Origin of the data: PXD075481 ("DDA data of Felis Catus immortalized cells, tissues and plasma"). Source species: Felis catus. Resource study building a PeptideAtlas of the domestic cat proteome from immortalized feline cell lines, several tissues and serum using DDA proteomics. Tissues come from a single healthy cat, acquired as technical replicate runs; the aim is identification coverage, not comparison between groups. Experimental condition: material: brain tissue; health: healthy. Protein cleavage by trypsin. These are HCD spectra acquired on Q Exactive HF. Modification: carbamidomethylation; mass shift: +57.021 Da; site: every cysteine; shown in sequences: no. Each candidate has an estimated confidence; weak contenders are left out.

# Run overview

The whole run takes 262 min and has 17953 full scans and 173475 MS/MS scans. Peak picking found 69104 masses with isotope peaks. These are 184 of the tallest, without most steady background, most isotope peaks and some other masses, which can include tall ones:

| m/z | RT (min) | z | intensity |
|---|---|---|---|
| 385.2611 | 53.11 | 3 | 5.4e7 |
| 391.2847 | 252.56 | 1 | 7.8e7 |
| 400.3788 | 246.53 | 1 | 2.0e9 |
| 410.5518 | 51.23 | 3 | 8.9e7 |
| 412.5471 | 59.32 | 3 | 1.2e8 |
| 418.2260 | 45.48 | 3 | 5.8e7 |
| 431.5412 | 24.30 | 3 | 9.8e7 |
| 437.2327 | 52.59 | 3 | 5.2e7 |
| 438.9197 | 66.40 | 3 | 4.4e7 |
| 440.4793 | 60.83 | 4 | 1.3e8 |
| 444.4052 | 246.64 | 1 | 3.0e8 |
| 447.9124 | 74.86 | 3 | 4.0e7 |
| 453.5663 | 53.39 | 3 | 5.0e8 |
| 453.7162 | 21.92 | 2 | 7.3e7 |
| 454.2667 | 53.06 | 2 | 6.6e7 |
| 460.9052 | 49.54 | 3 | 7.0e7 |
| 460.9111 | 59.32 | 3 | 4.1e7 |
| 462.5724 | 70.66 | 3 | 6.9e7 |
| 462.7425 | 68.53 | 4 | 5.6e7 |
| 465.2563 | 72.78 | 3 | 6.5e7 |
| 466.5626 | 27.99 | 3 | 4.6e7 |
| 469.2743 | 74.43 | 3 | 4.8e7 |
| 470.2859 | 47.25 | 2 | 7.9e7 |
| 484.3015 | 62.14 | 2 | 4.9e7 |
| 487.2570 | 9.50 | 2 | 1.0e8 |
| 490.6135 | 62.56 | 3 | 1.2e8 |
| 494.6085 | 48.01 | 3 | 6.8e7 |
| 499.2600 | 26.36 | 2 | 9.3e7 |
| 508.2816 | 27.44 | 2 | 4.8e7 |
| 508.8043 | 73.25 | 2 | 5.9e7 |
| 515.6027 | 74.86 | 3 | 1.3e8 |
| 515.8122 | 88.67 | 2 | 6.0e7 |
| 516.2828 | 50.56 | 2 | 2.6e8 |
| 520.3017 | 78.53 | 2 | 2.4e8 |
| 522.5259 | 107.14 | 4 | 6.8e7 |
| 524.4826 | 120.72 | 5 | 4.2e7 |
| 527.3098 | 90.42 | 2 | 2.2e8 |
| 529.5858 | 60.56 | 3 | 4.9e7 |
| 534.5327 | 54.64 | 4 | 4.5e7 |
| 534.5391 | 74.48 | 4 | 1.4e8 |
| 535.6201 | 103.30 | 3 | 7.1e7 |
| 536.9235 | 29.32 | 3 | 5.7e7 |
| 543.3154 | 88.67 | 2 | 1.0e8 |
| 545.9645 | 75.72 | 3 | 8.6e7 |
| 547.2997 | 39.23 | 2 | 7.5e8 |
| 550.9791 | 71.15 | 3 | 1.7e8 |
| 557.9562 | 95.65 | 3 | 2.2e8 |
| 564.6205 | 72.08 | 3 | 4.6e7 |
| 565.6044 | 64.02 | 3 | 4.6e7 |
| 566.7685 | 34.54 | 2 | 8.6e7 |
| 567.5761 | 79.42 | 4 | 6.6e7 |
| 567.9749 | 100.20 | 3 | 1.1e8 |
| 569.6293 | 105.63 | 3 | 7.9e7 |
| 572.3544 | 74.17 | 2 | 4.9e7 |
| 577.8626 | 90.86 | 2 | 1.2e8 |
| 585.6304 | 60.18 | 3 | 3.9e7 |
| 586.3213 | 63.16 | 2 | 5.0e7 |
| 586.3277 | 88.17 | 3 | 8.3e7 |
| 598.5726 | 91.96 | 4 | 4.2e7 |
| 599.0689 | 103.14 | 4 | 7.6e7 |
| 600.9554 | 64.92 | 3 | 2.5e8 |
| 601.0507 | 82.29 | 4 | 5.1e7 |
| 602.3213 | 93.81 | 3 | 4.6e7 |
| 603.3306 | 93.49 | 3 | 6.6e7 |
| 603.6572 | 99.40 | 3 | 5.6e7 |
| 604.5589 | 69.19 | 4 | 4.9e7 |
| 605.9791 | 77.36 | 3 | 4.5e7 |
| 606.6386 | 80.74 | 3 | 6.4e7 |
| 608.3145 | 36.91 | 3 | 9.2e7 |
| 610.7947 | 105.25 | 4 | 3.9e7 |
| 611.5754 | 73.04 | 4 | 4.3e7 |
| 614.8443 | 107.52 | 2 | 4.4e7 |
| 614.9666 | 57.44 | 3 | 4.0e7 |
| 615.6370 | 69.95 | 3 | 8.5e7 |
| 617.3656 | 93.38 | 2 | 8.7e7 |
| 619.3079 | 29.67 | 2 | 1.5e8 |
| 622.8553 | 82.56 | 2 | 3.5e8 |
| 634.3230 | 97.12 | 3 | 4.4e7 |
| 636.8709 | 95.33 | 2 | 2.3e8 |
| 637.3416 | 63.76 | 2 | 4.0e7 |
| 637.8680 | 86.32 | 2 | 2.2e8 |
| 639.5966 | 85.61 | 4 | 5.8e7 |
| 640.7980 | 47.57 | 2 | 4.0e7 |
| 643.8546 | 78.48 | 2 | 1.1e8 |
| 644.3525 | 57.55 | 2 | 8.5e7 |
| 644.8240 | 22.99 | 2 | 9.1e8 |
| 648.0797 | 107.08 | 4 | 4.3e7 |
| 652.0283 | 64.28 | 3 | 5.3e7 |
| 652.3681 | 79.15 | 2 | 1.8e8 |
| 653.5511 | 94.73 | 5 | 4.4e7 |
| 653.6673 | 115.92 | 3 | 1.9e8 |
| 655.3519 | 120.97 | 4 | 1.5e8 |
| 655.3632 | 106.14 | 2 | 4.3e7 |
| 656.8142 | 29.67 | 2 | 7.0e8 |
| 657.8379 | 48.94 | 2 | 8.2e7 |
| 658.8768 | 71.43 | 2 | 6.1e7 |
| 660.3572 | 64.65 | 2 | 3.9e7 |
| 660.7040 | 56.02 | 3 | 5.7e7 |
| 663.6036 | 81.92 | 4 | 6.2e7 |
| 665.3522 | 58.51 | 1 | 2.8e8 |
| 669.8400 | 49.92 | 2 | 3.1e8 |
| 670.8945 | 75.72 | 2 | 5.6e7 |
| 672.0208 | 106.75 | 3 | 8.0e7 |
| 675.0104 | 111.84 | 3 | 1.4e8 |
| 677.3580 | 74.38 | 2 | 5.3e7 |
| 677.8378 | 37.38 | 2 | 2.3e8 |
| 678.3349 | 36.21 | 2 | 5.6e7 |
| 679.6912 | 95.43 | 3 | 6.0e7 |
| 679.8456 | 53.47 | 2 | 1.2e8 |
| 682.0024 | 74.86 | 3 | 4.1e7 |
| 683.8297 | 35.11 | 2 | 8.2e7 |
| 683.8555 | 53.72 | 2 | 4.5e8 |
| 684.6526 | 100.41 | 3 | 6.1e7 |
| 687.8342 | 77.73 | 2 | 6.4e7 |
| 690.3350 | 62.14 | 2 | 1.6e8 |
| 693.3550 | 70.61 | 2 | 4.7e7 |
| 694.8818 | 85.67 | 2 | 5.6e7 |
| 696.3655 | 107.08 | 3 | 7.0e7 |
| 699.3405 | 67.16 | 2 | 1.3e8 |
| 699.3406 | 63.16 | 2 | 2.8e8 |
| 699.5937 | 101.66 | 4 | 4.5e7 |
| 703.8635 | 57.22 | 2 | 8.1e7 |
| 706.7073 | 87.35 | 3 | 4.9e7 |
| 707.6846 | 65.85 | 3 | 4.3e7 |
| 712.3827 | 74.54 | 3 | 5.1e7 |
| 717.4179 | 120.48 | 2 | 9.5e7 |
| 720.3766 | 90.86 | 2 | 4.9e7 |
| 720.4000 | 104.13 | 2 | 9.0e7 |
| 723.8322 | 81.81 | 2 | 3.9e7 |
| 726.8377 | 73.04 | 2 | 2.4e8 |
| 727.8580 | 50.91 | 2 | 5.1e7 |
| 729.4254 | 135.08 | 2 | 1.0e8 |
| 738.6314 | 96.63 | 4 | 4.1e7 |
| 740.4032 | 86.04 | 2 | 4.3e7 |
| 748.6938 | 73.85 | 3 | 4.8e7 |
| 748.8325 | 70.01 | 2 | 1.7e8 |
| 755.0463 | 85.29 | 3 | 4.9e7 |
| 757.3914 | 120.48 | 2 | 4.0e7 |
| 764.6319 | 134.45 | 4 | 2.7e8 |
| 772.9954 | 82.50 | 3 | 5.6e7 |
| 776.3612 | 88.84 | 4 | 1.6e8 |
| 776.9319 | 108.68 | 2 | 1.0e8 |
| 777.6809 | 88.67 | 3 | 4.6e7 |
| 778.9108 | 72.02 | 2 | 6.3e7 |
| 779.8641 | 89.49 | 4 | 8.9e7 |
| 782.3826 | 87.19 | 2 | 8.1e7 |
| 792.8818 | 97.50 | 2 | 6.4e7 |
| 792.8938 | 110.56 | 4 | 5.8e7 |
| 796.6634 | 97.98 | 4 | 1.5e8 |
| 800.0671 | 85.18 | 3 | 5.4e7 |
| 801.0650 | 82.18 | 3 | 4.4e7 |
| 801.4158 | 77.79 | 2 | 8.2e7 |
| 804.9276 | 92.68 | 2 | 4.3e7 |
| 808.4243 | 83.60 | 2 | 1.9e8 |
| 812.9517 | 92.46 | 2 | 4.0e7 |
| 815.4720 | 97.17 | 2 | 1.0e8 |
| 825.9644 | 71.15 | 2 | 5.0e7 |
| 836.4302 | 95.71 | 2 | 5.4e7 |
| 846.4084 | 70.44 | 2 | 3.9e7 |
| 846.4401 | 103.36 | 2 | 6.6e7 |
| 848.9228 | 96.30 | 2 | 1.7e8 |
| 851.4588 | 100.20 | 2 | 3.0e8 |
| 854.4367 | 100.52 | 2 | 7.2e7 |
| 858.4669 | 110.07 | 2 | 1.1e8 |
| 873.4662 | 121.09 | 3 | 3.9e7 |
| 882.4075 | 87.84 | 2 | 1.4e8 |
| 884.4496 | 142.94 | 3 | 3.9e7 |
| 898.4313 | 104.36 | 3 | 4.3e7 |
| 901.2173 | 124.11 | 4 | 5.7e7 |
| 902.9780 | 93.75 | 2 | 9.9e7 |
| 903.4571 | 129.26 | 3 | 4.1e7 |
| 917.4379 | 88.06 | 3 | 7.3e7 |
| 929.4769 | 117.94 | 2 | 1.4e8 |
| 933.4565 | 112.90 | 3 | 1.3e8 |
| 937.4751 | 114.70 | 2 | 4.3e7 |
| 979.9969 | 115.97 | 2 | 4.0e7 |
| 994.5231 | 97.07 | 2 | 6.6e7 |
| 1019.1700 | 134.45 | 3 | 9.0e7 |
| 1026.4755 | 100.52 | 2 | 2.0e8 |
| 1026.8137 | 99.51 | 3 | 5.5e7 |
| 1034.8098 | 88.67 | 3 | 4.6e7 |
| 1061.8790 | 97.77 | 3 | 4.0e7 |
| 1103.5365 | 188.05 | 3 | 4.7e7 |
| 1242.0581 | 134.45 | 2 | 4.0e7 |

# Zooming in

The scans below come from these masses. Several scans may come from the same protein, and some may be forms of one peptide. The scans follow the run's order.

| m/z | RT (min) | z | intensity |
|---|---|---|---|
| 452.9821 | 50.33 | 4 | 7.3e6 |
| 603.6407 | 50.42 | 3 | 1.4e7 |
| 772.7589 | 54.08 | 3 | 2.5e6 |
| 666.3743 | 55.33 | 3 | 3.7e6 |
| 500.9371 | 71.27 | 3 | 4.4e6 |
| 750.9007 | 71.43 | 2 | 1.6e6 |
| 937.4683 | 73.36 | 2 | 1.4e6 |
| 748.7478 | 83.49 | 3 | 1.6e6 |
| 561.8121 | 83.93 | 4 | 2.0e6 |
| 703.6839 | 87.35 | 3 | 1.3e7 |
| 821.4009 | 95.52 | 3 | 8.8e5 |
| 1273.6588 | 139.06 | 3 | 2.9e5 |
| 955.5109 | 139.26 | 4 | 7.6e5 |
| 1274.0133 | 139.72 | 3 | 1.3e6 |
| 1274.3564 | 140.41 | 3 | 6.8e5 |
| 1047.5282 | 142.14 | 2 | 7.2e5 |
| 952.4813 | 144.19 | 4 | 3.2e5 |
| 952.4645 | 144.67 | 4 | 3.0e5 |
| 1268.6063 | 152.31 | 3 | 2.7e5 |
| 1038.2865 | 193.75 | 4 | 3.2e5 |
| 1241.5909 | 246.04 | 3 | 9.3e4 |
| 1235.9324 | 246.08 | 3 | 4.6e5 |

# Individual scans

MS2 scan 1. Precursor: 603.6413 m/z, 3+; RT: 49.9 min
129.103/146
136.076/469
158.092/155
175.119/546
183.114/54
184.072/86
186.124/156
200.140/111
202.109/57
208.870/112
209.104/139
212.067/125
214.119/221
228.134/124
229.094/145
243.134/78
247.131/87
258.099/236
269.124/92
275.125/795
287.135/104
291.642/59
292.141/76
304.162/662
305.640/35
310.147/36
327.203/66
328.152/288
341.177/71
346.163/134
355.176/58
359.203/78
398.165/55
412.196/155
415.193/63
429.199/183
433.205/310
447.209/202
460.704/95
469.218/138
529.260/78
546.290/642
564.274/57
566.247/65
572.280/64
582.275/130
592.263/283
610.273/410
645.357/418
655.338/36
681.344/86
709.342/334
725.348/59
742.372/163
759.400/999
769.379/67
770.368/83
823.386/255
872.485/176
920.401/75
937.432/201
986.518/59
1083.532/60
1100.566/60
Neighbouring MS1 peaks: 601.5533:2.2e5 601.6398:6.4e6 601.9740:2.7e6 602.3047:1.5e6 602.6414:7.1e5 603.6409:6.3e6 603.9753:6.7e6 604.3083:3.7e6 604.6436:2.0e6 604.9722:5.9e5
Sequence: HHATYVNNLNVLEER
How sure: 0.99
Could also be: none in contention
From: Superoxide dismutase (SOD2, A0ABI7Z3P6)
Peak identities: 759.400 (y6), 275.125 (b2), 304.162 (y2), 546.290 (y4), 175.119 (y1), 136.076 (imm(Y)), 645.357 (y5), 610.273 (b5), 709.342 (b6), 433.205 (y3), 328.152 (b3-H2O), 592.263 (b5-H2O), 823.386 (b7), 214.119 (int(VN)), 447.209 (b4), 937.432 (b8), 429.199 (b4-H2O), 872.485 (y7), 742.372 (y6-NH3), 186.124 (int(VN-CO)), 412.196 (b7++), 158.092 (y1-NH3), 229.094 (int(NN)), 209.104 (int(HA)), 469.218 (b8++), 346.163 (b3), 582.275 (a5), 228.134 (int(NL)), 200.140 (int(NL-CO)), 287.135 (y2-NH3), 460.704 (b8-NH3++), 247.131 (a2), 681.344 (a6), 243.134 (int(LE)), 529.260 (y4-NH3), 920.401 (b8-NH3), 327.203 (int(LNV)), 415.193 (y3-H2O), 1100.566 (y9), 355.176 (b6++), 305.640 (b5++)

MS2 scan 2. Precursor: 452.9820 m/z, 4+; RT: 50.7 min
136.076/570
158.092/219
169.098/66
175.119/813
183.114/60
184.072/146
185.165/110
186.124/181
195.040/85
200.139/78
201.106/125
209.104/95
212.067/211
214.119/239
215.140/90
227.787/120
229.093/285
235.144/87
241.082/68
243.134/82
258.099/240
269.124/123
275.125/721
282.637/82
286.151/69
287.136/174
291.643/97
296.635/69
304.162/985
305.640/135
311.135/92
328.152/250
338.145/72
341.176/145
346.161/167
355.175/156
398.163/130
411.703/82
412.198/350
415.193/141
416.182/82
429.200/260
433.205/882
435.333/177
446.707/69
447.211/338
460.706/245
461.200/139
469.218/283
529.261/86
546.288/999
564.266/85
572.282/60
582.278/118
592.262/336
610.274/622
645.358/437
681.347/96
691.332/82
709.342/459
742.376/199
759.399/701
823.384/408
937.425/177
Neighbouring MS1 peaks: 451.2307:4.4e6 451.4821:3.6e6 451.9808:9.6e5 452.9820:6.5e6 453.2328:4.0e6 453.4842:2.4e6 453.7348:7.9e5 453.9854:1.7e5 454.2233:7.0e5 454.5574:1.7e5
The same neutral mass as scan 1, at another charge. Recurring here: scan 1's b8, b8++, y1, y2, y3, y4, y5 and y6.
Sequence: HHATYVNNLNVLEER
How sure: 0.99
Could also be: none in contention
From: Superoxide dismutase (SOD2, A0ABI7Z3P6)
Peak identities: 546.288 (y4), 304.162 (y2), 433.205 (y3), 175.119 (y1), 275.125 (b2), 759.399 (y6), 610.274 (b5), 136.076 (imm(Y)), 709.342 (b6), 645.358 (y5), 823.384 (b7), 412.198 (b7++), 447.211 (b4), 592.262 (b5-H2O), 229.093 (int(NN)), 469.218 (b8++), 429.200 (b4-H2O), 328.152 (b3-H2O), 460.706 (b8-NH3++), 214.119 (int(VN)), 158.092 (y1-NH3), 742.376 (y6-NH3), 186.124 (int(VN-CO)), 937.425 (b8), 287.136 (y2-NH3), 346.161 (b3), 355.175 (b6++), 415.193 (y3-H2O), 305.640 (b5++), 582.278 (a5), 681.347 (a6), 209.104 (int(HA)), 215.140 (int(LE-CO)), 529.261 (y4-NH3), 691.332 (b6-H2O), 243.134 (int(LE)), 416.182 (y3-NH3), 296.635 (b5-H2O++), 286.151 (y2-H2O)

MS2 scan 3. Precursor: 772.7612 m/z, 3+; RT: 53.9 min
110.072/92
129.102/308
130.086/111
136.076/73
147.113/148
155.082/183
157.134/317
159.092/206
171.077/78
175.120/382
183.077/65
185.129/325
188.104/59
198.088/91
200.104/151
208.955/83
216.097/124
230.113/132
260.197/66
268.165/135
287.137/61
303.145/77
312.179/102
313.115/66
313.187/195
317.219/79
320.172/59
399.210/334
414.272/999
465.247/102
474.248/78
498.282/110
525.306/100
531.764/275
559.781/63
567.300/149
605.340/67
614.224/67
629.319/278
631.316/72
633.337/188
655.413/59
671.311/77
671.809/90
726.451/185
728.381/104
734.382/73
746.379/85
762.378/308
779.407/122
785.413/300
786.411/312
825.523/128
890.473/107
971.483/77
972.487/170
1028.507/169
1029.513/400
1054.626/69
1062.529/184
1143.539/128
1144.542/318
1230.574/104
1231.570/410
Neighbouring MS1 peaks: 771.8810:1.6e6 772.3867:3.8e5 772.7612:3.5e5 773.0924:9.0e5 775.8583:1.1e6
Sequence: YREALEKGDVTTQVALQPGLK
How sure: 0.99
Could also be: none in contention
From: Superoxide dismutase (SOD2, A0ABI7Z3P6)
Peak identities: 414.272 (y4), 129.102 (y1-H2O), 762.378 (b6), 531.764 (b9++), 313.187 (int(ALQ)), 633.337 (b5), 726.451 (y7), 1062.529 (b9), 147.113 (y1), 268.165 (int(PGL)), 825.523 (y8), 130.086 (y1-NH3), 890.473 (b7), 465.247 (b8-H2O++), 525.306 (y5-NH3), 746.379 (b13++), 317.219 (y3), 474.248 (b8++), 303.145 (b2-NH3), 136.076 (imm(Y)), 734.382 (a6), 1054.626 (y10), 605.340 (a5), 260.197 (y2), 320.172 (b2), 655.413 (y6)

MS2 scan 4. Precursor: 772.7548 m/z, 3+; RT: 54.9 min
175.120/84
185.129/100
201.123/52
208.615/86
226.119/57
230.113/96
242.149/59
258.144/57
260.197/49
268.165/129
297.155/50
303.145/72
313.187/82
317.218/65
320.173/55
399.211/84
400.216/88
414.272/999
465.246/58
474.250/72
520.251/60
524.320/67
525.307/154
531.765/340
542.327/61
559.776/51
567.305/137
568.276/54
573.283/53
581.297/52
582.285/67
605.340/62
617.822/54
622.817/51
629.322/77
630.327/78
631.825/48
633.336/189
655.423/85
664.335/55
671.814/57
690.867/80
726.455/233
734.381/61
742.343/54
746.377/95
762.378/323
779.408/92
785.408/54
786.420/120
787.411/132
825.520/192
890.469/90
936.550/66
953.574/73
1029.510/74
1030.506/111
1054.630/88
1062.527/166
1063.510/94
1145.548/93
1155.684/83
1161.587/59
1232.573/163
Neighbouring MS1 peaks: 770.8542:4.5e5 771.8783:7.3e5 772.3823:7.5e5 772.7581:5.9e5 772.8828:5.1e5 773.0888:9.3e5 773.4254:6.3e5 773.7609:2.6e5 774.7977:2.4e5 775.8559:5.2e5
The same precursor as scan 3. Shared peaks include that scan's b13++, y2, y3, y4, y6, y7, y8 and y10.
Sequence: YREALEKGDVTTQVALQPGLK
How sure: 0.99
Could also be: none in contention
From: Superoxide dismutase (SOD2, A0ABI7Z3P6)
Peak identities: 414.272 (y4), 531.765 (b9++), 762.378 (b6), 726.455 (y7), 825.520 (y8), 633.336 (b5), 1062.527 (b9), 525.307 (y5-NH3), 787.411 (b14-NH3++), 268.165 (int(PGL)), 185.129 (int(AL)), 230.113 (int(TQ)), 746.377 (b13++), 890.469 (b7), 1054.630 (y10), 655.423 (y6), 1155.684 (y11), 313.187 (int(ALQ)), 953.574 (y9), 303.145 (b2-NH3), 474.250 (b8++), 936.550 (y9-NH3), 317.218 (y3), 605.340 (a5), 542.327 (y5), 734.381 (a6), 520.251 (b4), 242.149 (int(LQ)), 1161.587 (b10), 465.246 (b8-H2O++), 258.144 (int(EK)), 226.119 (int(QP)), 320.173 (b2), 581.297 (b10++), 201.123 (int(VT)), 622.817 (b11-H2O++), 260.197 (y2), 631.825 (b11++)

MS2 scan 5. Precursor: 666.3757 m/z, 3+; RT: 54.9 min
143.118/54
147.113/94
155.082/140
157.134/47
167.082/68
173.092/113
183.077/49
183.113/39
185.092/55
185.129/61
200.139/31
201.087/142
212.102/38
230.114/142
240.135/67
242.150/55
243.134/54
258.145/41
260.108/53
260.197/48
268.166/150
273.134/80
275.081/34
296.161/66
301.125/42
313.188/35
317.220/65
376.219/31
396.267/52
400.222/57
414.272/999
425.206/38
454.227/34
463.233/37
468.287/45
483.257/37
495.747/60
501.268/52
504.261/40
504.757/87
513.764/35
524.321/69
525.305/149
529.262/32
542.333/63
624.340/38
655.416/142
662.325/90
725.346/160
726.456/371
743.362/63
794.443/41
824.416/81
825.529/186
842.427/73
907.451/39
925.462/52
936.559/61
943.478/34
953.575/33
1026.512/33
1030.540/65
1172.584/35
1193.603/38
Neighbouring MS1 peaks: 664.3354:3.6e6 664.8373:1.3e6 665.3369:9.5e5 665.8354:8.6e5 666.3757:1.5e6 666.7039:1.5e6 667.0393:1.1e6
Compared with scan 4, this peptide measures about 319.14 Da lighter. Shared peaks include that scan's y2, y3, y4, y5, y6, y7, y8 and y9.
Sequence: EALEKGDVTTQVALQPGLK
How sure: 0.99
Could also be: none in contention
From: Superoxide dismutase (SOD2, A0ABI7Z3P6)
Peak identities: 414.272 (y4), 726.456 (y7), 825.529 (y8), 725.346 (b7-H2O), 268.166 (int(PGL)), 525.305 (y5-NH3), 201.087 (b2), 655.416 (y6), 230.114 (int(TQ)), 155.082 (int(PG)), 173.092 (a2), 147.113 (y1), 824.416 (b8-H2O), 842.427 (b8), 240.135 (int(EK-H2O)), 296.161 (b3-H2O), 317.220 (y3), 542.333 (y5), 743.362 (b7), 185.129 (int(AL)), 936.559 (y9-NH3), 400.222 (int(KGDV)), 242.150 (int(LQ)), 243.134 (int(LE)), 925.462 (b9-H2O), 183.077 (b2-H2O), 260.197 (y2), 157.134 (int(AL-CO)), 258.145 (int(EK)), 212.102 (int(TQ-H2O)), 425.206 (b4-H2O), 463.233 (b9-H2O++), 1172.584 (b11), 313.188 (int(ALQ)), 513.764 (b10-H2O++), 943.478 (b9), 953.575 (y9), 1026.512 (b10-H2O)

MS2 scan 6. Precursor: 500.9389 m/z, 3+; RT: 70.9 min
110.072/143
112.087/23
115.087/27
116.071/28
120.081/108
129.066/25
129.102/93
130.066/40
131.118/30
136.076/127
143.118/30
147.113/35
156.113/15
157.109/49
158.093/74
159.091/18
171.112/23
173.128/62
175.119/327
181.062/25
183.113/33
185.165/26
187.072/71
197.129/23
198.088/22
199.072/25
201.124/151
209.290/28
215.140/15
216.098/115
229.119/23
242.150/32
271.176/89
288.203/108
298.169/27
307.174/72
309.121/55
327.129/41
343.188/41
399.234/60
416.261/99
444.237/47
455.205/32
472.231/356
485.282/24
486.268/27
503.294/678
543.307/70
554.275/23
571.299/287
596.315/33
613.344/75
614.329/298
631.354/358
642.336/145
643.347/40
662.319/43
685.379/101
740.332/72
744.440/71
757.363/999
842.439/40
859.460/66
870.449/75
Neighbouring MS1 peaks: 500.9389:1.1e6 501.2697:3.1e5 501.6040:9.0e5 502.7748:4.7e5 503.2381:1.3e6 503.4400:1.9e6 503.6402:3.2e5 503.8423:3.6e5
Sequence: RWEVADLQSQLR
How sure: 0.99
Could also be: none in contention
From: Ubiquinol-cytochrome c reductase core protein 2 (UQCRC2, A0ABI7YQ76)
Peak identities: 757.363 (b6), 503.294 (y4), 631.354 (y5), 472.231 (b3), 175.119 (y1), 614.329 (y5-NH3), 571.299 (b4), 201.124 (int(EV-CO)), 642.336 (b5), 216.098 (int(QS)), 288.203 (y2), 416.261 (y3), 271.176 (y2-NH3), 870.449 (b7), 613.344 (y5-H2O), 158.093 (y1-NH3), 740.332 (b6-NH3), 307.174 (y5-H2O++), 744.440 (y6), 187.072 (int(AD)), 543.307 (a4), 859.460 (y7), 399.234 (y3-NH3), 157.109 (y1-H2O), 444.237 (a3), 343.188 (b2), 842.439 (y7-NH3), 242.150 (int(LQ)), 455.205 (b3-NH3), 143.118 (int(VA-CO)), 486.268 (y4-NH3), 485.282 (y4-H2O), 229.119 (int(EV)), 171.112 (int(VA)), 554.275 (b4-NH3), 112.087 (imm(R-NH3)), 198.088 (int(QS-H2O)), 159.091 (imm(W))

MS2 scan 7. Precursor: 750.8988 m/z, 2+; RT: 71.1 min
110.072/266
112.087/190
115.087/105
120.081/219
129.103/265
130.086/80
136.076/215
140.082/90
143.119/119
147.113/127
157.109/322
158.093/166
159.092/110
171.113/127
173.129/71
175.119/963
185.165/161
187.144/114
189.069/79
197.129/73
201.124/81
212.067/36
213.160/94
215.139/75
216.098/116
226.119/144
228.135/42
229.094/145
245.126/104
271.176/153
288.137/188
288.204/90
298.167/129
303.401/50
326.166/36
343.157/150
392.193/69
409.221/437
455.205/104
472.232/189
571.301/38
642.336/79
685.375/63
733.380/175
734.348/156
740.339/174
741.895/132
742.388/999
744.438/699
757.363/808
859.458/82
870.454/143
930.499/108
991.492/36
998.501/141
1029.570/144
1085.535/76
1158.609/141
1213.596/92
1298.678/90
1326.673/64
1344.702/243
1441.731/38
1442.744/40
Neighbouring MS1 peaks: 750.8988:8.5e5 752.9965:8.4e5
The same neutral mass as scan 6, in a different charge state and at about the same time. The peaks in common include scan 6's b4, b5, b6, b7, y1, y2, y6 and y7.
Sequence: RWEVADLQSQLR
How sure: 0.99
Could also be: none in contention
From: Ubiquinol-cytochrome c reductase core protein 2 (UQCRC2, A0ABI7YQ76)
Peak identities: 742.388 (parent-NH3++), 175.119 (y1), 757.363 (b6), 744.438 (y6), 157.109 (y1-H2O), 1344.702 (y11), 112.087 (imm(R-NH3)), 472.232 (b3), 740.339 (b6-NH3), 158.093 (y1-NH3), 271.176 (y2-NH3), 1029.570 (y9), 870.454 (b7), 998.501 (b8), 1158.609 (y10), 741.895 (parent-H2O++), 171.113 (int(VA)), 143.119 (int(VA-CO)), 216.098 (int(QS)), 159.092 (imm(W)), 930.499 (y8), 455.205 (b3-NH3), 1213.596 (b10), 1298.678 (a11), 288.204 (y2), 859.458 (y7), 642.336 (b5), 1085.535 (b9), 1326.673 (b11), 571.301 (b4), 326.166 (b2-NH3)

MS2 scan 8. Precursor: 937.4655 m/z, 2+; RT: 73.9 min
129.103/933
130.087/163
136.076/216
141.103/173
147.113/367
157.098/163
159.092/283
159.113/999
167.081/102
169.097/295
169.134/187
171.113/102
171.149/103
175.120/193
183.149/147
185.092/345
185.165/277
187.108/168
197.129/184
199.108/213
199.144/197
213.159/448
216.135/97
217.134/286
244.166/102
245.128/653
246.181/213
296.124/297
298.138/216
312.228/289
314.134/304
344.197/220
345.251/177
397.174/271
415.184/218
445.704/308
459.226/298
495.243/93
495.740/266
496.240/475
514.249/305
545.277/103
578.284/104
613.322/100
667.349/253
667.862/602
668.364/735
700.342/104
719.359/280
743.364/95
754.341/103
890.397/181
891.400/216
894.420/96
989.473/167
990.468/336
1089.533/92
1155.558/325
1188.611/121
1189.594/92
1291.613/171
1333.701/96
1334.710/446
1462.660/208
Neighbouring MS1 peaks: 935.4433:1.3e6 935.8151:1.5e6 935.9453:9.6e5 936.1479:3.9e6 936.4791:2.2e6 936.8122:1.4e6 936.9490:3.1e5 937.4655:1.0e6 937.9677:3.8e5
Sequence: KSMAASGNLGHTPFVDEL
How sure: 0.60
Could also be: none in contention
From: Ubiquinol-cytochrome c reductase core protein 2 (UQCRC2, A0ABI7YQ76), if the peptide is right
Peak identities: 1155.558 (b12), 459.226 (b10++), 719.359 (y6), 199.108 (b2-NH3), 700.342 (b14++), 578.284 (b12++), 216.135 (b2)

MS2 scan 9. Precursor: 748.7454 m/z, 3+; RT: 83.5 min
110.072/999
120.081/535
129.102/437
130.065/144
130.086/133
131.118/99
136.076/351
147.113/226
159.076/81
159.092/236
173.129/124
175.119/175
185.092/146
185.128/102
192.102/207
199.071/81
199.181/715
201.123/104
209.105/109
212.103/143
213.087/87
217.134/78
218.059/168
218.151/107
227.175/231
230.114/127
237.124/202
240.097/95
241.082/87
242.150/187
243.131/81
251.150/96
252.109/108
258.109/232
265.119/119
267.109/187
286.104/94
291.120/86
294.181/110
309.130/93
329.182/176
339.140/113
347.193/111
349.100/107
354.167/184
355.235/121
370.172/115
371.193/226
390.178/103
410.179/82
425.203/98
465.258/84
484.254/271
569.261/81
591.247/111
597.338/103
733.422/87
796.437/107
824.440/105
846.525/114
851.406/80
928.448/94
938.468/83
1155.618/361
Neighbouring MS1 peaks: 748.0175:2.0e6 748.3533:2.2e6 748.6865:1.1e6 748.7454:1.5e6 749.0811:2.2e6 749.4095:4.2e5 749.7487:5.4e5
Sequence: ILQEIALGNHPFSQVLHEAK
How sure: 0.90
Could also be: none in contention
From: NADH-ubiquinone oxidoreductase 75 kDa subunit, mitochondrial (NDUFS1, A0ABI7ZB33)
Peak identities: 110.072 (imm(H)), 199.181 (a2), 120.081 (imm(F)), 129.102 (y1-H2O), 1155.618 (y10), 484.254 (y4), 227.175 (b2), 371.193 (int(LQE)), 147.113 (y1), 242.150 (int(ALG)), 329.182 (y3-H2O), 130.086 (y1-NH3), 355.235 (b3), 347.193 (y3), 218.151 (y2), 824.440 (b15++), 201.123 (y2-NH3), 597.338 (y5), 309.130 (int(GNH))

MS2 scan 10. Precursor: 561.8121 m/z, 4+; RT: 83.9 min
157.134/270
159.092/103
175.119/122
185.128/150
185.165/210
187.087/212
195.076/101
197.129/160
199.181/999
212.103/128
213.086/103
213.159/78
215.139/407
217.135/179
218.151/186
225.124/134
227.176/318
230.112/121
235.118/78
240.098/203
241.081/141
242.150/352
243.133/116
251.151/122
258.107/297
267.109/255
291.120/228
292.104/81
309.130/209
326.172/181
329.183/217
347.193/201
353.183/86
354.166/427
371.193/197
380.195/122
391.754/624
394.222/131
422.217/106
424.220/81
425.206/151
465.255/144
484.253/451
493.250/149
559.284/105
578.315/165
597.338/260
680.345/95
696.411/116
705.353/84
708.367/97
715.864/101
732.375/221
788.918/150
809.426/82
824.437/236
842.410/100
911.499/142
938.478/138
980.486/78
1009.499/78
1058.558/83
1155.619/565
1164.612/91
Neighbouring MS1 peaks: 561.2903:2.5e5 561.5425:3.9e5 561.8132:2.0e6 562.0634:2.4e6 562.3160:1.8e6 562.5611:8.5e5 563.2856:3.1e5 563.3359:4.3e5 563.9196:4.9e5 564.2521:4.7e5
Same neutral mass as scan 9, in a different charge state and at about the same time. Recurring here: scan 9's b2, y2, y3, y4, y5 and y10.
Sequence: ILQEIALGNHPFSQVLHEAK
How sure: 0.99
Could also be: none in contention
From: NADH-ubiquinone oxidoreductase 75 kDa subunit, mitochondrial (NDUFS1, A0ABI7ZB33)
Peak identities: 199.181 (a2), 1155.619 (y10), 484.253 (y4), 242.150 (int(ALG)), 227.176 (b2), 597.338 (y5), 732.375 (y13++), 329.183 (y3-H2O), 309.130 (int(GNH)), 347.193 (y3), 371.193 (int(LQE)), 218.151 (y2), 578.315 (y10++), 788.918 (y14++), 911.499 (y8), 380.195 (int(LHE)), 696.411 (y6), 422.217 (int(LGNH)), 353.183 (int(LQE-H2O)), 1058.558 (y9)

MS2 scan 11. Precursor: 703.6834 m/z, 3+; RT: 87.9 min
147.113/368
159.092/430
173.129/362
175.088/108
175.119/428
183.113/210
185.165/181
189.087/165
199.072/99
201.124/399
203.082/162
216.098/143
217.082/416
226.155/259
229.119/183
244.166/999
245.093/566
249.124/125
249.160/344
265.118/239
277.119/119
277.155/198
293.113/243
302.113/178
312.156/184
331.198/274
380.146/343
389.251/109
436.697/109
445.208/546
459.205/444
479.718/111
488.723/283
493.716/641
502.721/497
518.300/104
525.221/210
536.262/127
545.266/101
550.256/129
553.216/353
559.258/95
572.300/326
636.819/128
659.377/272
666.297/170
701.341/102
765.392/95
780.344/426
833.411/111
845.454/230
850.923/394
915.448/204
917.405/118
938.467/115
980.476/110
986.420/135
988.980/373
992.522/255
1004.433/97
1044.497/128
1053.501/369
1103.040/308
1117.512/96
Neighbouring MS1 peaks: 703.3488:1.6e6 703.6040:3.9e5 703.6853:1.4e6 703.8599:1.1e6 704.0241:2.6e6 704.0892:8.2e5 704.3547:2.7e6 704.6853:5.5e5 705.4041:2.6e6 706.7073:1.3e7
Sequence: FN(-17.03)GGGHINHSIFWTNLSPK
How sure: 0.70
Could also be: none in contention
From: Superoxide dismutase (SOD2, A0ABI7Z3P6), if the peptide is right
Peak identities: 244.166 (y2), 493.716 (b10-H2O++), 245.093 (b2), 502.721 (b10++), 459.205 (b9++), 159.092 (imm(W)), 780.344 (b8), 201.124 (int(SI)), 147.113 (y1), 173.129 (int(SI-CO)), 553.216 (b6), 331.198 (y3), 659.377 (y6), 226.155 (y2-H2O), 992.522 (y8), 845.454 (y7), 183.113 (int(SI-H2O)), 525.221 (a6), 302.113 (b3), 666.297 (b7), 216.098 (int(TN)), 986.420 (b10-H2O), 550.256 (b11-H2O++), 917.405 (b9), 1004.433 (b10), 1117.512 (b11), 559.258 (b11++)

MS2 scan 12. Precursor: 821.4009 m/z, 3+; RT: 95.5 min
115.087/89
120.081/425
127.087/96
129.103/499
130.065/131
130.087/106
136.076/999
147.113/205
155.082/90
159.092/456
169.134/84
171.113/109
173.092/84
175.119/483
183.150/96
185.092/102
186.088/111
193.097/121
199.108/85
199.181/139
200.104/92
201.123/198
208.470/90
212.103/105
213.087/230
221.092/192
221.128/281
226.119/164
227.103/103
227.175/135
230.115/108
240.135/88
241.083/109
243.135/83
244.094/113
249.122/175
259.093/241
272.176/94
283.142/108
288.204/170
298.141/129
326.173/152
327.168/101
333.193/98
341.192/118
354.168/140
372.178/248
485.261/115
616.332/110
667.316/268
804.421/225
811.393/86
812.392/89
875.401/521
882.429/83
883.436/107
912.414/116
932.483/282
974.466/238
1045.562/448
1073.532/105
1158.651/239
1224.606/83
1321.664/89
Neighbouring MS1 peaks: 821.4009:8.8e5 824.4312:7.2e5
Sequence: NRAPTGYDVVAQTADGVDADLWK
How sure: 0.60
Could also be: none in contention
From: Multivesicular body subunit 12B (MVB12B, A0ABI8A1U3), if the peptide is right
Peak identities: 136.076 (imm(Y)), 875.401 (b8), 129.103 (y1-H2O), 159.092 (imm(W)), 372.178 (b7-NH3++), 974.466 (b9), 147.113 (y1), 244.094 (int(ADG)), 130.087 (y1-NH3), 1073.532 (b10), 327.168 (int(APTG)), 333.193 (y2)

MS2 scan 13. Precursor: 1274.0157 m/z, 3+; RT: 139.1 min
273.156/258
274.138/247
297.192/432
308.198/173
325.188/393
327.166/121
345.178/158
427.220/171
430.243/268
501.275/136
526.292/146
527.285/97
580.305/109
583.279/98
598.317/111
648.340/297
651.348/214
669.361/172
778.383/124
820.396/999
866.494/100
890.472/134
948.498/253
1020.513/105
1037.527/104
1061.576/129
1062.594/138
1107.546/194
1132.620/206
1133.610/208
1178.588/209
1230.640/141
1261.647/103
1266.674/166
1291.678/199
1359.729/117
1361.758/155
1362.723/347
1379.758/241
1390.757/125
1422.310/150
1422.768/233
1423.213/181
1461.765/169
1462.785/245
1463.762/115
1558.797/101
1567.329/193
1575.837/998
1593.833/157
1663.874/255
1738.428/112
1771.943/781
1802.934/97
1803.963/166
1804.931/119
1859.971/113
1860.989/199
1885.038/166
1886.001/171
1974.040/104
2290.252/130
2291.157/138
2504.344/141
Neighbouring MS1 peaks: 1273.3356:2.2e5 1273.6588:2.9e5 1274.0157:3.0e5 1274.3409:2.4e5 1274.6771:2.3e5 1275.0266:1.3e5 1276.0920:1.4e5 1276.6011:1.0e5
Sequence: TTAAPAGVPPLPQDLEFTKLPNGLVIASLENYAPASR isolated at M+1
How sure: 0.70
Could also be: TTAAPAGVPPLPQ(+0.98)DLEFTKLPNGLVIASLENYAPASR (confidence 0.10)
From: Ubiquinol-cytochrome c reductase core protein 2 (UQCRC2, A0ABI7YQ76), if the peptide is right
Peak identities (top candidate): 1575.837 (y29++), 1771.943 (y17), 325.188 (int(LPN)), 648.340 (int(PPLPQD)), 430.243 (y4), 274.138 (b3), 651.348 (b8-H2O), 1178.588 (y11), 1291.678 (y12), 1107.546 (y10), 1567.329 (y29-NH3++), 308.198 (int(PPL)), 669.361 (b8), 1885.038 (y18), 345.178 (b4), 501.275 (y5), 1390.757 (y13), 778.383 (y7), 327.166 (b4-H2O), 1020.513 (y9), 1558.797 (b16), 583.279 (int(PQDLE))

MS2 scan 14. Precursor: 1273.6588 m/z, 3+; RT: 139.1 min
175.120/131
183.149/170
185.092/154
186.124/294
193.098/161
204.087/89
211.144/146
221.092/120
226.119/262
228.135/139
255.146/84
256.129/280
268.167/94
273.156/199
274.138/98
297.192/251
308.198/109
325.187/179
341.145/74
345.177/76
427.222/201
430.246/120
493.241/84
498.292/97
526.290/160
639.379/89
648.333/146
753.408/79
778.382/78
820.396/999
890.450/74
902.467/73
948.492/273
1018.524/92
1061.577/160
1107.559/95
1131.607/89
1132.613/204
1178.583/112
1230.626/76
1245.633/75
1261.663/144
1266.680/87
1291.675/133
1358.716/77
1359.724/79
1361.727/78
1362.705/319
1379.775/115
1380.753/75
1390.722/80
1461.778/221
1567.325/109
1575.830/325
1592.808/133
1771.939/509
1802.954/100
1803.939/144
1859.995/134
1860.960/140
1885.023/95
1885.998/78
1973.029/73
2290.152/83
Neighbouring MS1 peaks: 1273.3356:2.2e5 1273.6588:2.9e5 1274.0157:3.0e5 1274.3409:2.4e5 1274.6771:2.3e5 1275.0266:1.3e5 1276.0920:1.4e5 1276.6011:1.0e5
Sequence: TTAAPAGVPPLPQDLEFTKLPNGLVIASLENYAPASR
How sure: 0.90
Could also be: none in contention
From: Ubiquinol-cytochrome c reductase core protein 2 (UQCRC2, A0ABI7YQ76)
Peak identities: 1771.939 (y17), 1575.830 (y29++), 256.129 (b3-H2O), 226.119 (int(PAG)), 325.187 (int(LPN)), 185.092 (b2-H2O), 648.333 (int(PPLPQD)), 228.135 (int(AGV)), 1291.675 (y12), 175.120 (y1), 430.246 (y4), 1178.583 (y11), 308.198 (int(PPL)), 1567.325 (y29-NH3++), 274.138 (b3), 1885.023 (y18), 1107.559 (y10), 1390.722 (y13), 778.382 (y7), 345.177 (b4), 341.145 (int(PQD))

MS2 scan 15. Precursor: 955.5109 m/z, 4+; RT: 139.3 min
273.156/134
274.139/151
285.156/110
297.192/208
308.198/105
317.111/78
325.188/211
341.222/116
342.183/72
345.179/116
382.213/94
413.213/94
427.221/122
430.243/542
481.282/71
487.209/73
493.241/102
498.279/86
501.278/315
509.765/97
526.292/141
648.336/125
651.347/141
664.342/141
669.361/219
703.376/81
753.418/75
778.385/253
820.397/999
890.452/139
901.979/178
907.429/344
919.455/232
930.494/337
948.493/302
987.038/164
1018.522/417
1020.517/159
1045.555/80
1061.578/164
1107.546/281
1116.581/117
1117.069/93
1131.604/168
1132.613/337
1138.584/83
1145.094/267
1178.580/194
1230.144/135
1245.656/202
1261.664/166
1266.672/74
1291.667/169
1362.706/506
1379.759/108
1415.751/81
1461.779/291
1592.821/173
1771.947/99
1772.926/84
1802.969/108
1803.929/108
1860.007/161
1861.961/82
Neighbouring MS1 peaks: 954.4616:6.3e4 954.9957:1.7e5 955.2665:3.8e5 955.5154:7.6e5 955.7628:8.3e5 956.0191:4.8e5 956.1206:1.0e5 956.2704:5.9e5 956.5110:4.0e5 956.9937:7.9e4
The same neutral mass as scan 14, at another charge and at about the same time. Recurring here: that scan's b3, b4, y4, y7, y10, y11, y12 and y17.
Sequence: TTAAPAGVPPLPQDLEFTKLPNGLVIASLENYAPASR
How sure: 0.90
Could also be: none in contention
From: Ubiquinol-cytochrome c reductase core protein 2 (UQCRC2, A0ABI7YQ76)
Peak identities: 430.243 (y4), 907.429 (y8), 501.278 (y5), 948.493 (y26+++), 1107.546 (y10), 778.385 (y7), 669.361 (b8), 325.188 (int(LPN)), 1178.580 (y11), 1291.667 (y12), 1020.517 (y9), 274.139 (b3), 664.342 (y6), 651.347 (b8-H2O), 648.336 (int(PPLPQD)), 345.179 (b4), 285.156 (int(NGL)), 308.198 (int(PPL)), 1771.947 (y17), 413.213 (y4-NH3)

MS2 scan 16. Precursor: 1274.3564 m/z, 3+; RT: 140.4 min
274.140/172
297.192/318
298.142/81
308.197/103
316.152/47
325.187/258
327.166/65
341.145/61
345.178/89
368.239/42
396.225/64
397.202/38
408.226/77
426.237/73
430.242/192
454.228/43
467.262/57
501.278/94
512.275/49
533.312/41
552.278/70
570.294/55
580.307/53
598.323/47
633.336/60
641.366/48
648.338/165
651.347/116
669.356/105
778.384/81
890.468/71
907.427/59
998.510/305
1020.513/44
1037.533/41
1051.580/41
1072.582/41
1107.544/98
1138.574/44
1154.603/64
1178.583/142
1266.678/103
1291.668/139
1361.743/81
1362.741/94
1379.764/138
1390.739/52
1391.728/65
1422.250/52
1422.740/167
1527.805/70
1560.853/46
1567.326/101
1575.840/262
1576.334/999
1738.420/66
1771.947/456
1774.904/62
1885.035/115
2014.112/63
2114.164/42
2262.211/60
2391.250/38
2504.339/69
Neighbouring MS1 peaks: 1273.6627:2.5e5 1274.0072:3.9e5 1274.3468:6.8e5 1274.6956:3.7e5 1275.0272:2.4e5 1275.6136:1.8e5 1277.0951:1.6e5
Sequence: TTAAPAGVPPLPQ(+0.98)DLEFTKLPNGLVIASLENYAPASR isolated at M+1
How sure: 0.65
Could also be: TTAAPAGVPPLPQDLEFTKLPN(+0.98)GLVIASLENYAPASR isolated at M+1 (confidence 0.15); TTAAPAGVPPLPQDLEFTKLPNGLVIASLENYAPASR isolated at M+2 (confidence 0.10)
From: Ubiquinol-cytochrome c reductase core protein 2 (UQCRC2, A0ABI7YQ76)
Peak identities (top candidate): 1576.334 (y29++), 1771.947 (y17), 325.187 (int(LPN)), 430.242 (y4), 274.140 (b3), 1422.740 (y26++), 1178.583 (y11), 1291.668 (y12), 651.347 (b8-H2O), 1885.035 (y18), 669.356 (b8), 308.197 (int(PPL)), 1567.326 (y29-H2O++), 1107.544 (y10), 501.278 (y5), 345.178 (b4), 778.384 (y7), 1527.805 (y28++), 552.278 (b7-H2O), 1738.420 (y33++), 327.166 (b4-H2O), 907.427 (y8), 570.294 (b7), 1390.739 (y13), 641.366 (a8), 1560.853 (y15), 1020.513 (y9), 2114.164 (y20)

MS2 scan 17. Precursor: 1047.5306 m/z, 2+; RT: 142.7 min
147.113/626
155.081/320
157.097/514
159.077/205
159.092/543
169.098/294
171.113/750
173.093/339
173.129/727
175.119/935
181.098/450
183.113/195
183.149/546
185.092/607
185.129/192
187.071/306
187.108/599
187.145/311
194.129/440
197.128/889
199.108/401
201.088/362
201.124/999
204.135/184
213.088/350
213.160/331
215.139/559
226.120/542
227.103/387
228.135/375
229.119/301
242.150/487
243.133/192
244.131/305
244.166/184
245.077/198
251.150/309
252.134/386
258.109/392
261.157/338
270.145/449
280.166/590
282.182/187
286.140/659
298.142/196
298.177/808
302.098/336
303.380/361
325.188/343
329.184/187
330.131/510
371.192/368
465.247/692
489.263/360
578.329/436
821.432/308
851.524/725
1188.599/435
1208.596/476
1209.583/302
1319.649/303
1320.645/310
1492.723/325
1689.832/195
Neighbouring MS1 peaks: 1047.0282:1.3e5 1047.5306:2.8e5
Sequence: LTTVSVGVQGSGWGWLGFNK isolated at M+1
How sure: 0.75
Could also be: LTTVSVGVQ(+0.98)GSGWGWLGFNK (confidence 0.10)
From: Superoxide dismutase (SOD2, A0ABI7Z3P6)
Peak identities (top candidate): 197.128 (b2-H2O), 298.177 (b3-H2O), 465.247 (y4), 147.113 (y1), 215.139 (b2), 159.092 (imm(W)), 1208.596 (y11), 578.329 (y5), 261.157 (y2), 1492.723 (y14), 187.145 (a2), 821.432 (y7), 244.131 (y2-NH3)

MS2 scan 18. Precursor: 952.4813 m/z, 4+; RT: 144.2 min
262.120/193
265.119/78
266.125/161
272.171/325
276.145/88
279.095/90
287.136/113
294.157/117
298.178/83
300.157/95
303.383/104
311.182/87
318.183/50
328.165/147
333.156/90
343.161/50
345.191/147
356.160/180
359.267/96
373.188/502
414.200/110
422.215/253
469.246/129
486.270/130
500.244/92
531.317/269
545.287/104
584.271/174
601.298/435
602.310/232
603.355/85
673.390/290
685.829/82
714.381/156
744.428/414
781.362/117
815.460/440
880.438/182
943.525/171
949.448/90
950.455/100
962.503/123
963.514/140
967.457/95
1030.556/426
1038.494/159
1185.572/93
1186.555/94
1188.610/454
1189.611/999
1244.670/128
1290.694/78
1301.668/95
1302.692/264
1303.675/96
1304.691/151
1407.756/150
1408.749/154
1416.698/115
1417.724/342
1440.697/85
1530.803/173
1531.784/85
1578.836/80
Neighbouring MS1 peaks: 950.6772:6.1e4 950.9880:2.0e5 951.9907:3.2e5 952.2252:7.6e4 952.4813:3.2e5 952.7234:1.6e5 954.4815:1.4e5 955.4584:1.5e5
Sequence: GVHQPFDVSAFNASYSDSGLFGIYTISQAAAAGDVIK isolated at M+3
How sure: 0.90
Could also be: none in contention
From: Ubiquinol-cytochrome c reductase core protein 2 (UQCRC2, A0ABI7YQ76)
Peak identities: 373.188 (int(QPF)), 815.460 (y9), 1030.556 (y11), 744.428 (y8), 673.390 (y7), 531.317 (y5), 422.215 (b4), 880.438 (b8), 943.525 (y10), 1038.494 (b10), 1408.749 (y14 M+1), 1407.756 (y14), 1244.670 (y13), 781.362 (b7), 294.157 (b3), 287.136 (int(SQA)), 950.455 (b9-H2O M+1), 359.267 (y3), 967.457 (b9), 1185.572 (b11), 333.156 (int(AFN)), 949.448 (b9-H2O), 276.145 (b3-H2O), 685.829 (b13++), 318.183 (int(GLF)), 343.161 (int(AGDV))

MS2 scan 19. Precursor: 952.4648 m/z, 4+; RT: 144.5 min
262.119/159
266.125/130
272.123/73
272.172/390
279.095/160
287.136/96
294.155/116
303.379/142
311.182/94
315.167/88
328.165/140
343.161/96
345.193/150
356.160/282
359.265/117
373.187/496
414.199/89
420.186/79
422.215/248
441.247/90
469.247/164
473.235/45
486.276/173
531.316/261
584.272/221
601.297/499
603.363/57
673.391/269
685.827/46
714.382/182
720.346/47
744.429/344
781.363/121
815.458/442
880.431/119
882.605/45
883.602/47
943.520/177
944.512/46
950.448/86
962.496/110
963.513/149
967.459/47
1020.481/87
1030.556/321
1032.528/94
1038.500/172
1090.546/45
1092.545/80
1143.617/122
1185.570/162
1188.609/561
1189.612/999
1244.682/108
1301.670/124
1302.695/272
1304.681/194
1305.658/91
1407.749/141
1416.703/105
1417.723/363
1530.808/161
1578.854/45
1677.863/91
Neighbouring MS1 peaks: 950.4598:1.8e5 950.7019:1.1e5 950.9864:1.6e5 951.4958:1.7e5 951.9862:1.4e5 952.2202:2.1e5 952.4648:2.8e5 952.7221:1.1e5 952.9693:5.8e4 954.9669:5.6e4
Sequence: GVHQPFDVSAFNASYSDSGLFGIYTISQAAAAGDVIK isolated at M+3
How sure: 0.85
Could also be: GVHQPFDVSAFN(+0.98)ASYSDSGLFGIYTISQAAAAGDVIK isolated at M+2 (confidence 0.10)
From: Ubiquinol-cytochrome c reductase core protein 2 (UQCRC2, A0ABI7YQ76)
Peak identities (top candidate): 373.187 (int(QPF)), 815.458 (y9), 744.429 (y8), 1030.556 (y11), 673.391 (y7), 531.316 (y5), 422.215 (b4), 943.520 (y10), 1038.500 (b10), 1185.570 (b11), 1407.749 (y14), 781.363 (b7), 880.431 (b8), 359.265 (y3), 294.155 (b3), 1244.682 (y13), 287.136 (int(SQA)), 343.161 (int(AGDV)), 1020.481 (b10-H2O), 950.448 (b9-NH3), 420.186 (int(SAFN)), 272.123 (int(GDV)), 720.346 (b14-H2O++), 967.459 (b9), 685.827 (b13++)

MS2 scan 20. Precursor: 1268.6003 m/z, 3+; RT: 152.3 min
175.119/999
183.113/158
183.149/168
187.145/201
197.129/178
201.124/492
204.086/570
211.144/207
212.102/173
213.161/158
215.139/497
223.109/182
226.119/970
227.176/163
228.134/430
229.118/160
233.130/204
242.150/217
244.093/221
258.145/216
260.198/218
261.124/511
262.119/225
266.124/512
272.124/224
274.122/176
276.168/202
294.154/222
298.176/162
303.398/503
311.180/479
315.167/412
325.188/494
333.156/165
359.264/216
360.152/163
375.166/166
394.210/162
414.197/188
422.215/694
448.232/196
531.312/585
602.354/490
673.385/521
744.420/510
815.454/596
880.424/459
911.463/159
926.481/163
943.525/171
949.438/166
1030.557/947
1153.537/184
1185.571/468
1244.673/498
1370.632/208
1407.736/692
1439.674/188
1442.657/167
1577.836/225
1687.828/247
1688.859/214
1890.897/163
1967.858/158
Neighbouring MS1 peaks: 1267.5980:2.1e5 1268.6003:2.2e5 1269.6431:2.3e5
Sequence: GVHQPFDVSAFNASYSDSGLFGIYTISQAAAAGDVIK
How sure: 0.90
Could also be: none in contention
From: Ubiquinol-cytochrome c reductase core protein 2 (UQCRC2, A0ABI7YQ76)
Peak identities: 1030.557 (y11), 422.215 (b4), 1407.736 (y14), 815.454 (y9), 531.312 (y5), 673.385 (y7), 744.420 (y8), 1244.673 (y13), 602.354 (y6), 1185.571 (b11), 880.424 (b8), 1577.836 (y16), 272.124 (int(GDV)), 294.154 (b3), 244.093 (int(AGD)), 260.198 (y2), 359.264 (y3), 258.145 (int(VSA)), 1370.632 (b13), 1439.674 (b14-H2O), 943.525 (y10), 949.438 (b9-H2O), 333.156 (int(AFN)), 360.152 (int(PFD)), 926.481 (y10-NH3)

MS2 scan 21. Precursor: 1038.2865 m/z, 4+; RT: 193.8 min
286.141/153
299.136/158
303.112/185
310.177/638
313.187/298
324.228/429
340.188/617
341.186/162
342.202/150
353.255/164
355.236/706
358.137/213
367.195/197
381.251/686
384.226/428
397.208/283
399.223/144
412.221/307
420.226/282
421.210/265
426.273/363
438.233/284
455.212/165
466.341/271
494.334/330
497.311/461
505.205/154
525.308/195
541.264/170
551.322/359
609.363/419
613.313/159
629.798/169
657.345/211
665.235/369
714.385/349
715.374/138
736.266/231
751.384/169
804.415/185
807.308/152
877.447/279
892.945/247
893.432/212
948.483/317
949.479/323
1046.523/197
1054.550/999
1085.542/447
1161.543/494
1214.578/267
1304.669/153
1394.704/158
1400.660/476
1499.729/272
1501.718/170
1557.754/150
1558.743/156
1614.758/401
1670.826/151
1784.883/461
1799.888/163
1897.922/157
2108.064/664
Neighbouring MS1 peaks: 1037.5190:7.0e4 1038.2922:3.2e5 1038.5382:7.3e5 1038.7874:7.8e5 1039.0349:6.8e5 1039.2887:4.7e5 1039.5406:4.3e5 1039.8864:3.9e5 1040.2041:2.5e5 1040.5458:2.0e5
Sequence: LQIAACFNQDPLEGTTGLIPLLGIDVWEHAYYLQYK
How sure: 0.99
Could also be: none in contention
From: Superoxide dismutase (SOD2, A0ABI7Z3P6)
Peak identities: 1054.550 (y17++), 355.236 (b3), 381.251 (int(GLIP)), 2108.064 (y17), 310.177 (y2), 340.188 (int(PLE)), 1161.543 (b10), 1400.660 (y10), 497.311 (b5), 1784.883 (y14), 1085.542 (y8), 324.228 (int(LIP)), 384.226 (int(QIAA)), 609.363 (int(PLLGID)), 1614.758 (y12), 426.273 (b4), 551.322 (y4), 714.385 (y5), 494.334 (int(PLLGI)), 949.479 (y15++), 948.483 (y7), 313.187 (int(QIA)), 438.233 (y3), 397.208 (int(PLEG)), 420.226 (y3-H2O), 877.447 (y6), 1499.729 (y11), 1214.578 (y9), 421.210 (y3-NH3), 892.945 (y14++), 358.137 (int(NQD)), 657.345 (b6), 1046.523 (b9), 804.415 (b7), 303.112 (int(AAC)), 455.212 (int(DPLE)), 1897.922 (y15), 505.205 (int(FNQD)), 286.141 (int(GID)), 1557.754 (b14), 399.223 (int(LGID))

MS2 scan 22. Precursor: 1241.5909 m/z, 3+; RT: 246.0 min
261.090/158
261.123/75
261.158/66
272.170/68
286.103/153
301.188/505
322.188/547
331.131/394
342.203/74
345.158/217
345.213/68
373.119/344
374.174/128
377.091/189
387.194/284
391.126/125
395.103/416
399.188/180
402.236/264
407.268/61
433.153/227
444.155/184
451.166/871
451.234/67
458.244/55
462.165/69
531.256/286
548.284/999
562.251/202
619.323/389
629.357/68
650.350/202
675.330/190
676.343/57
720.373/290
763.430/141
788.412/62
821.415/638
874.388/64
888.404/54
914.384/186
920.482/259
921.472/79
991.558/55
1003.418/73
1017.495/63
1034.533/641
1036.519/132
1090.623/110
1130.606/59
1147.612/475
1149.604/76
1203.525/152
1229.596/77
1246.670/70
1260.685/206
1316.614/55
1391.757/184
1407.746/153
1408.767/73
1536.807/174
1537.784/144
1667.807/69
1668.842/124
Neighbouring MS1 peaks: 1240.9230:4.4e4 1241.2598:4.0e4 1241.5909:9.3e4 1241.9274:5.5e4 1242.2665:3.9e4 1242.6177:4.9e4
Sequence: ENM(+15.99)AYTVECLRDDVDILMEFLLNVTTAPEFR isolated at M+2
How sure: 0.99
Could also be: none in contention
From: Ubiquinol-cytochrome c reductase core protein 2 (UQCRC2, A0ABI7YQ76)
Peak identities: 548.284 (y4), 1034.533 (y9), 821.415 (y7), 322.188 (y2), 1147.612 (y10), 619.323 (y5), 373.119 (b3-H2O), 720.373 (y6), 531.256 (y4-NH3), 920.482 (y8), 1260.685 (y11), 914.384 (b15++), 444.155 (b4-H2O), 399.188 (int(TAPE)), 1536.807 (y13), 261.090 (int(ME)), 1407.746 (y12), 374.174 (int(LME)), 391.126 (b3), 342.203 (int(DIL)), 462.165 (b4), 451.234 (y3), 261.158 (int(FL)), 1017.495 (y9-NH3), 1130.606 (y10-NH3)

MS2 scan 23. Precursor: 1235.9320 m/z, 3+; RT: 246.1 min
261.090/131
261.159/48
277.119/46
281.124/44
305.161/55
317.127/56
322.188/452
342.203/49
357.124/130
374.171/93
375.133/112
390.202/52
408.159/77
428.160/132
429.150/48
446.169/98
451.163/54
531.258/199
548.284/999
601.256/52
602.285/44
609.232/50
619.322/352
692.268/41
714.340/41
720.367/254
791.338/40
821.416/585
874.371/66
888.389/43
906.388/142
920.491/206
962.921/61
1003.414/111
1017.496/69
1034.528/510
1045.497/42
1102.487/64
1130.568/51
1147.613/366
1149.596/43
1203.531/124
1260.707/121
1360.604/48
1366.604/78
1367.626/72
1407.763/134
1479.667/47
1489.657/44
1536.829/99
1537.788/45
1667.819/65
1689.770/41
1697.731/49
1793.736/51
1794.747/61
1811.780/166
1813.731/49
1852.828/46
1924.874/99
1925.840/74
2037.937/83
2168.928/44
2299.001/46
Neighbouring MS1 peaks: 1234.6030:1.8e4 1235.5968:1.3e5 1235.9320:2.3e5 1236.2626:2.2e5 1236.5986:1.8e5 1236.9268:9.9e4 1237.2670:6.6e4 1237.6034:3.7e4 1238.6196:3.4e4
Sequence: ENMAYTVECLRDDVDILMEFLLNVTTAPEFR isolated at M+1
How sure: 0.98
Could also be: none in contention
From: Ubiquinol-cytochrome c reductase core protein 2 (UQCRC2, A0ABI7YQ76)
Peak identities: 548.284 (y4), 821.416 (y7), 1034.528 (y9), 322.188 (y2), 1147.613 (y10), 619.322 (y5), 720.367 (y6), 920.491 (y8), 531.258 (y4-NH3), 1811.780 (b15), 906.388 (b15++), 1407.763 (y12), 428.160 (b4-H2O), 261.090 (int(ME)), 357.124 (b3-H2O), 1260.707 (y11), 375.133 (b3), 1924.874 (b16), 1536.829 (y13), 446.169 (b4), 374.171 (int(PEF)), 2037.937 (b17), 408.159 (int(MEF)), 1367.626 (b11), 1017.496 (y9-NH3), 1667.819 (y14), 962.921 (b16++), 1794.747 (b15-NH3), 317.127 (int(NMA)), 305.161 (y2-NH3), 390.202 (int(EFL)), 1130.568 (y10-NH3), 1793.736 (b15-H2O), 609.232 (b5), 342.203 (int(DIL)), 429.150 (b4-NH3), 261.159 (int(FL)), 277.119 (int(EF)), 2168.928 (b18), 602.285 (y5-NH3), 692.268 (b6-H2O), 791.338 (b7-H2O)

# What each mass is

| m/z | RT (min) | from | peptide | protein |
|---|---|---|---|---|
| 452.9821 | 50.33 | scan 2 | HHATYVNNLNVLEER | SOD2 |
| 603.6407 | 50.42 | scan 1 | HHATYVNNLNVLEER | SOD2 |
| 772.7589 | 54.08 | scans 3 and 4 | YREALEKGDVTTQVALQPGLK | SOD2 |
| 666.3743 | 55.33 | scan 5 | EALEKGDVTTQVALQPGLK | SOD2 |
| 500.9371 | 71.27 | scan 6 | RWEVADLQSQLR | UQCRC2 |
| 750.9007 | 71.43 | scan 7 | RWEVADLQSQLR | UQCRC2 |
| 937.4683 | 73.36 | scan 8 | KSMAASGNLGHTPFVDEL (uncertain) | UQCRC2, if the peptide is right |
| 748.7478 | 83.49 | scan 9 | ILQEIALGNHPFSQVLHEAK | NDUFS1 |
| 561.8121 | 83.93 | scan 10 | ILQEIALGNHPFSQVLHEAK | NDUFS1 |
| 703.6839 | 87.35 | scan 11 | FN(-17.03)GGGHINHSIFWTNLSPK (uncertain) | SOD2, if the peptide is right |
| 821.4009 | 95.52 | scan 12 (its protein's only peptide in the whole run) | NRAPTGYDVVAQTADGVDADLWK (uncertain) | MVB12B, if the peptide is right (rests on one peptide) |
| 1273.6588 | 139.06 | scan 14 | TTAAPAGVPPLPQDLEFTKLPNGLVIASLENYAPASR | UQCRC2 |
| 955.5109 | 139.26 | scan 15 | TTAAPAGVPPLPQDLEFTKLPNGLVIASLENYAPASR | UQCRC2 |
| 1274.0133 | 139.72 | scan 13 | TTAAPAGVPPLPQDLEFTKLPNGLVIASLENYAPASR isolated at M+1 (uncertain) | UQCRC2, if the peptide is right |
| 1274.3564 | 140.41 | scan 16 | TTAAPAGVPPLPQ(+0.98)DLEFTKLPNGLVIASLENYAPASR isolated at M+1 (uncertain) | UQCRC2 |
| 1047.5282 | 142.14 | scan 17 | LTTVSVGVQGSGWGWLGFNK isolated at M+1 (uncertain) | SOD2 |
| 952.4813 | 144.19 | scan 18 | GVHQPFDVSAFNASYSDSGLFGIYTISQAAAAGDVIK isolated at M+3 | UQCRC2 |
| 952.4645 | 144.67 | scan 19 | GVHQPFDVSAFNASYSDSGLFGIYTISQAAAAGDVIK isolated at M+3 | UQCRC2 |
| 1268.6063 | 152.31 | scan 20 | GVHQPFDVSAFNASYSDSGLFGIYTISQAAAAGDVIK | UQCRC2 |
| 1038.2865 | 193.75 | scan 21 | LQIAACFNQDPLEGTTGLIPLLGIDVWEHAYYLQYK | SOD2 |
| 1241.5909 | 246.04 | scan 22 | ENM(+15.99)AYTVECLRDDVDILMEFLLNVTTAPEFR isolated at M+2 | UQCRC2 |
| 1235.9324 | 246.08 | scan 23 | ENMAYTVECLRDDVDILMEFLLNVTTAPEFR isolated at M+1 | UQCRC2 |

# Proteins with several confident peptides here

- Scans 1, 2, 3, 4, 5, 17 and 21: 5 peptides of Superoxide dismutase (SOD2, A0ABI7Z3P6). These scans cover residues 54-89, 135-154 and 159-194 of its 230 residues. Scan 11 may belong here too.
- Scans 6, 7, 14, 15, 16, 18, 19, 20, 22 and 23: 4 peptides of Ubiquinol-cytochrome c reductase core protein 2 (UQCRC2, A0ABI7YQ76). These scans cover residues 24-60, 117-159 and 316-352 of its 453 residues. Scans 8 and 13 may belong here too.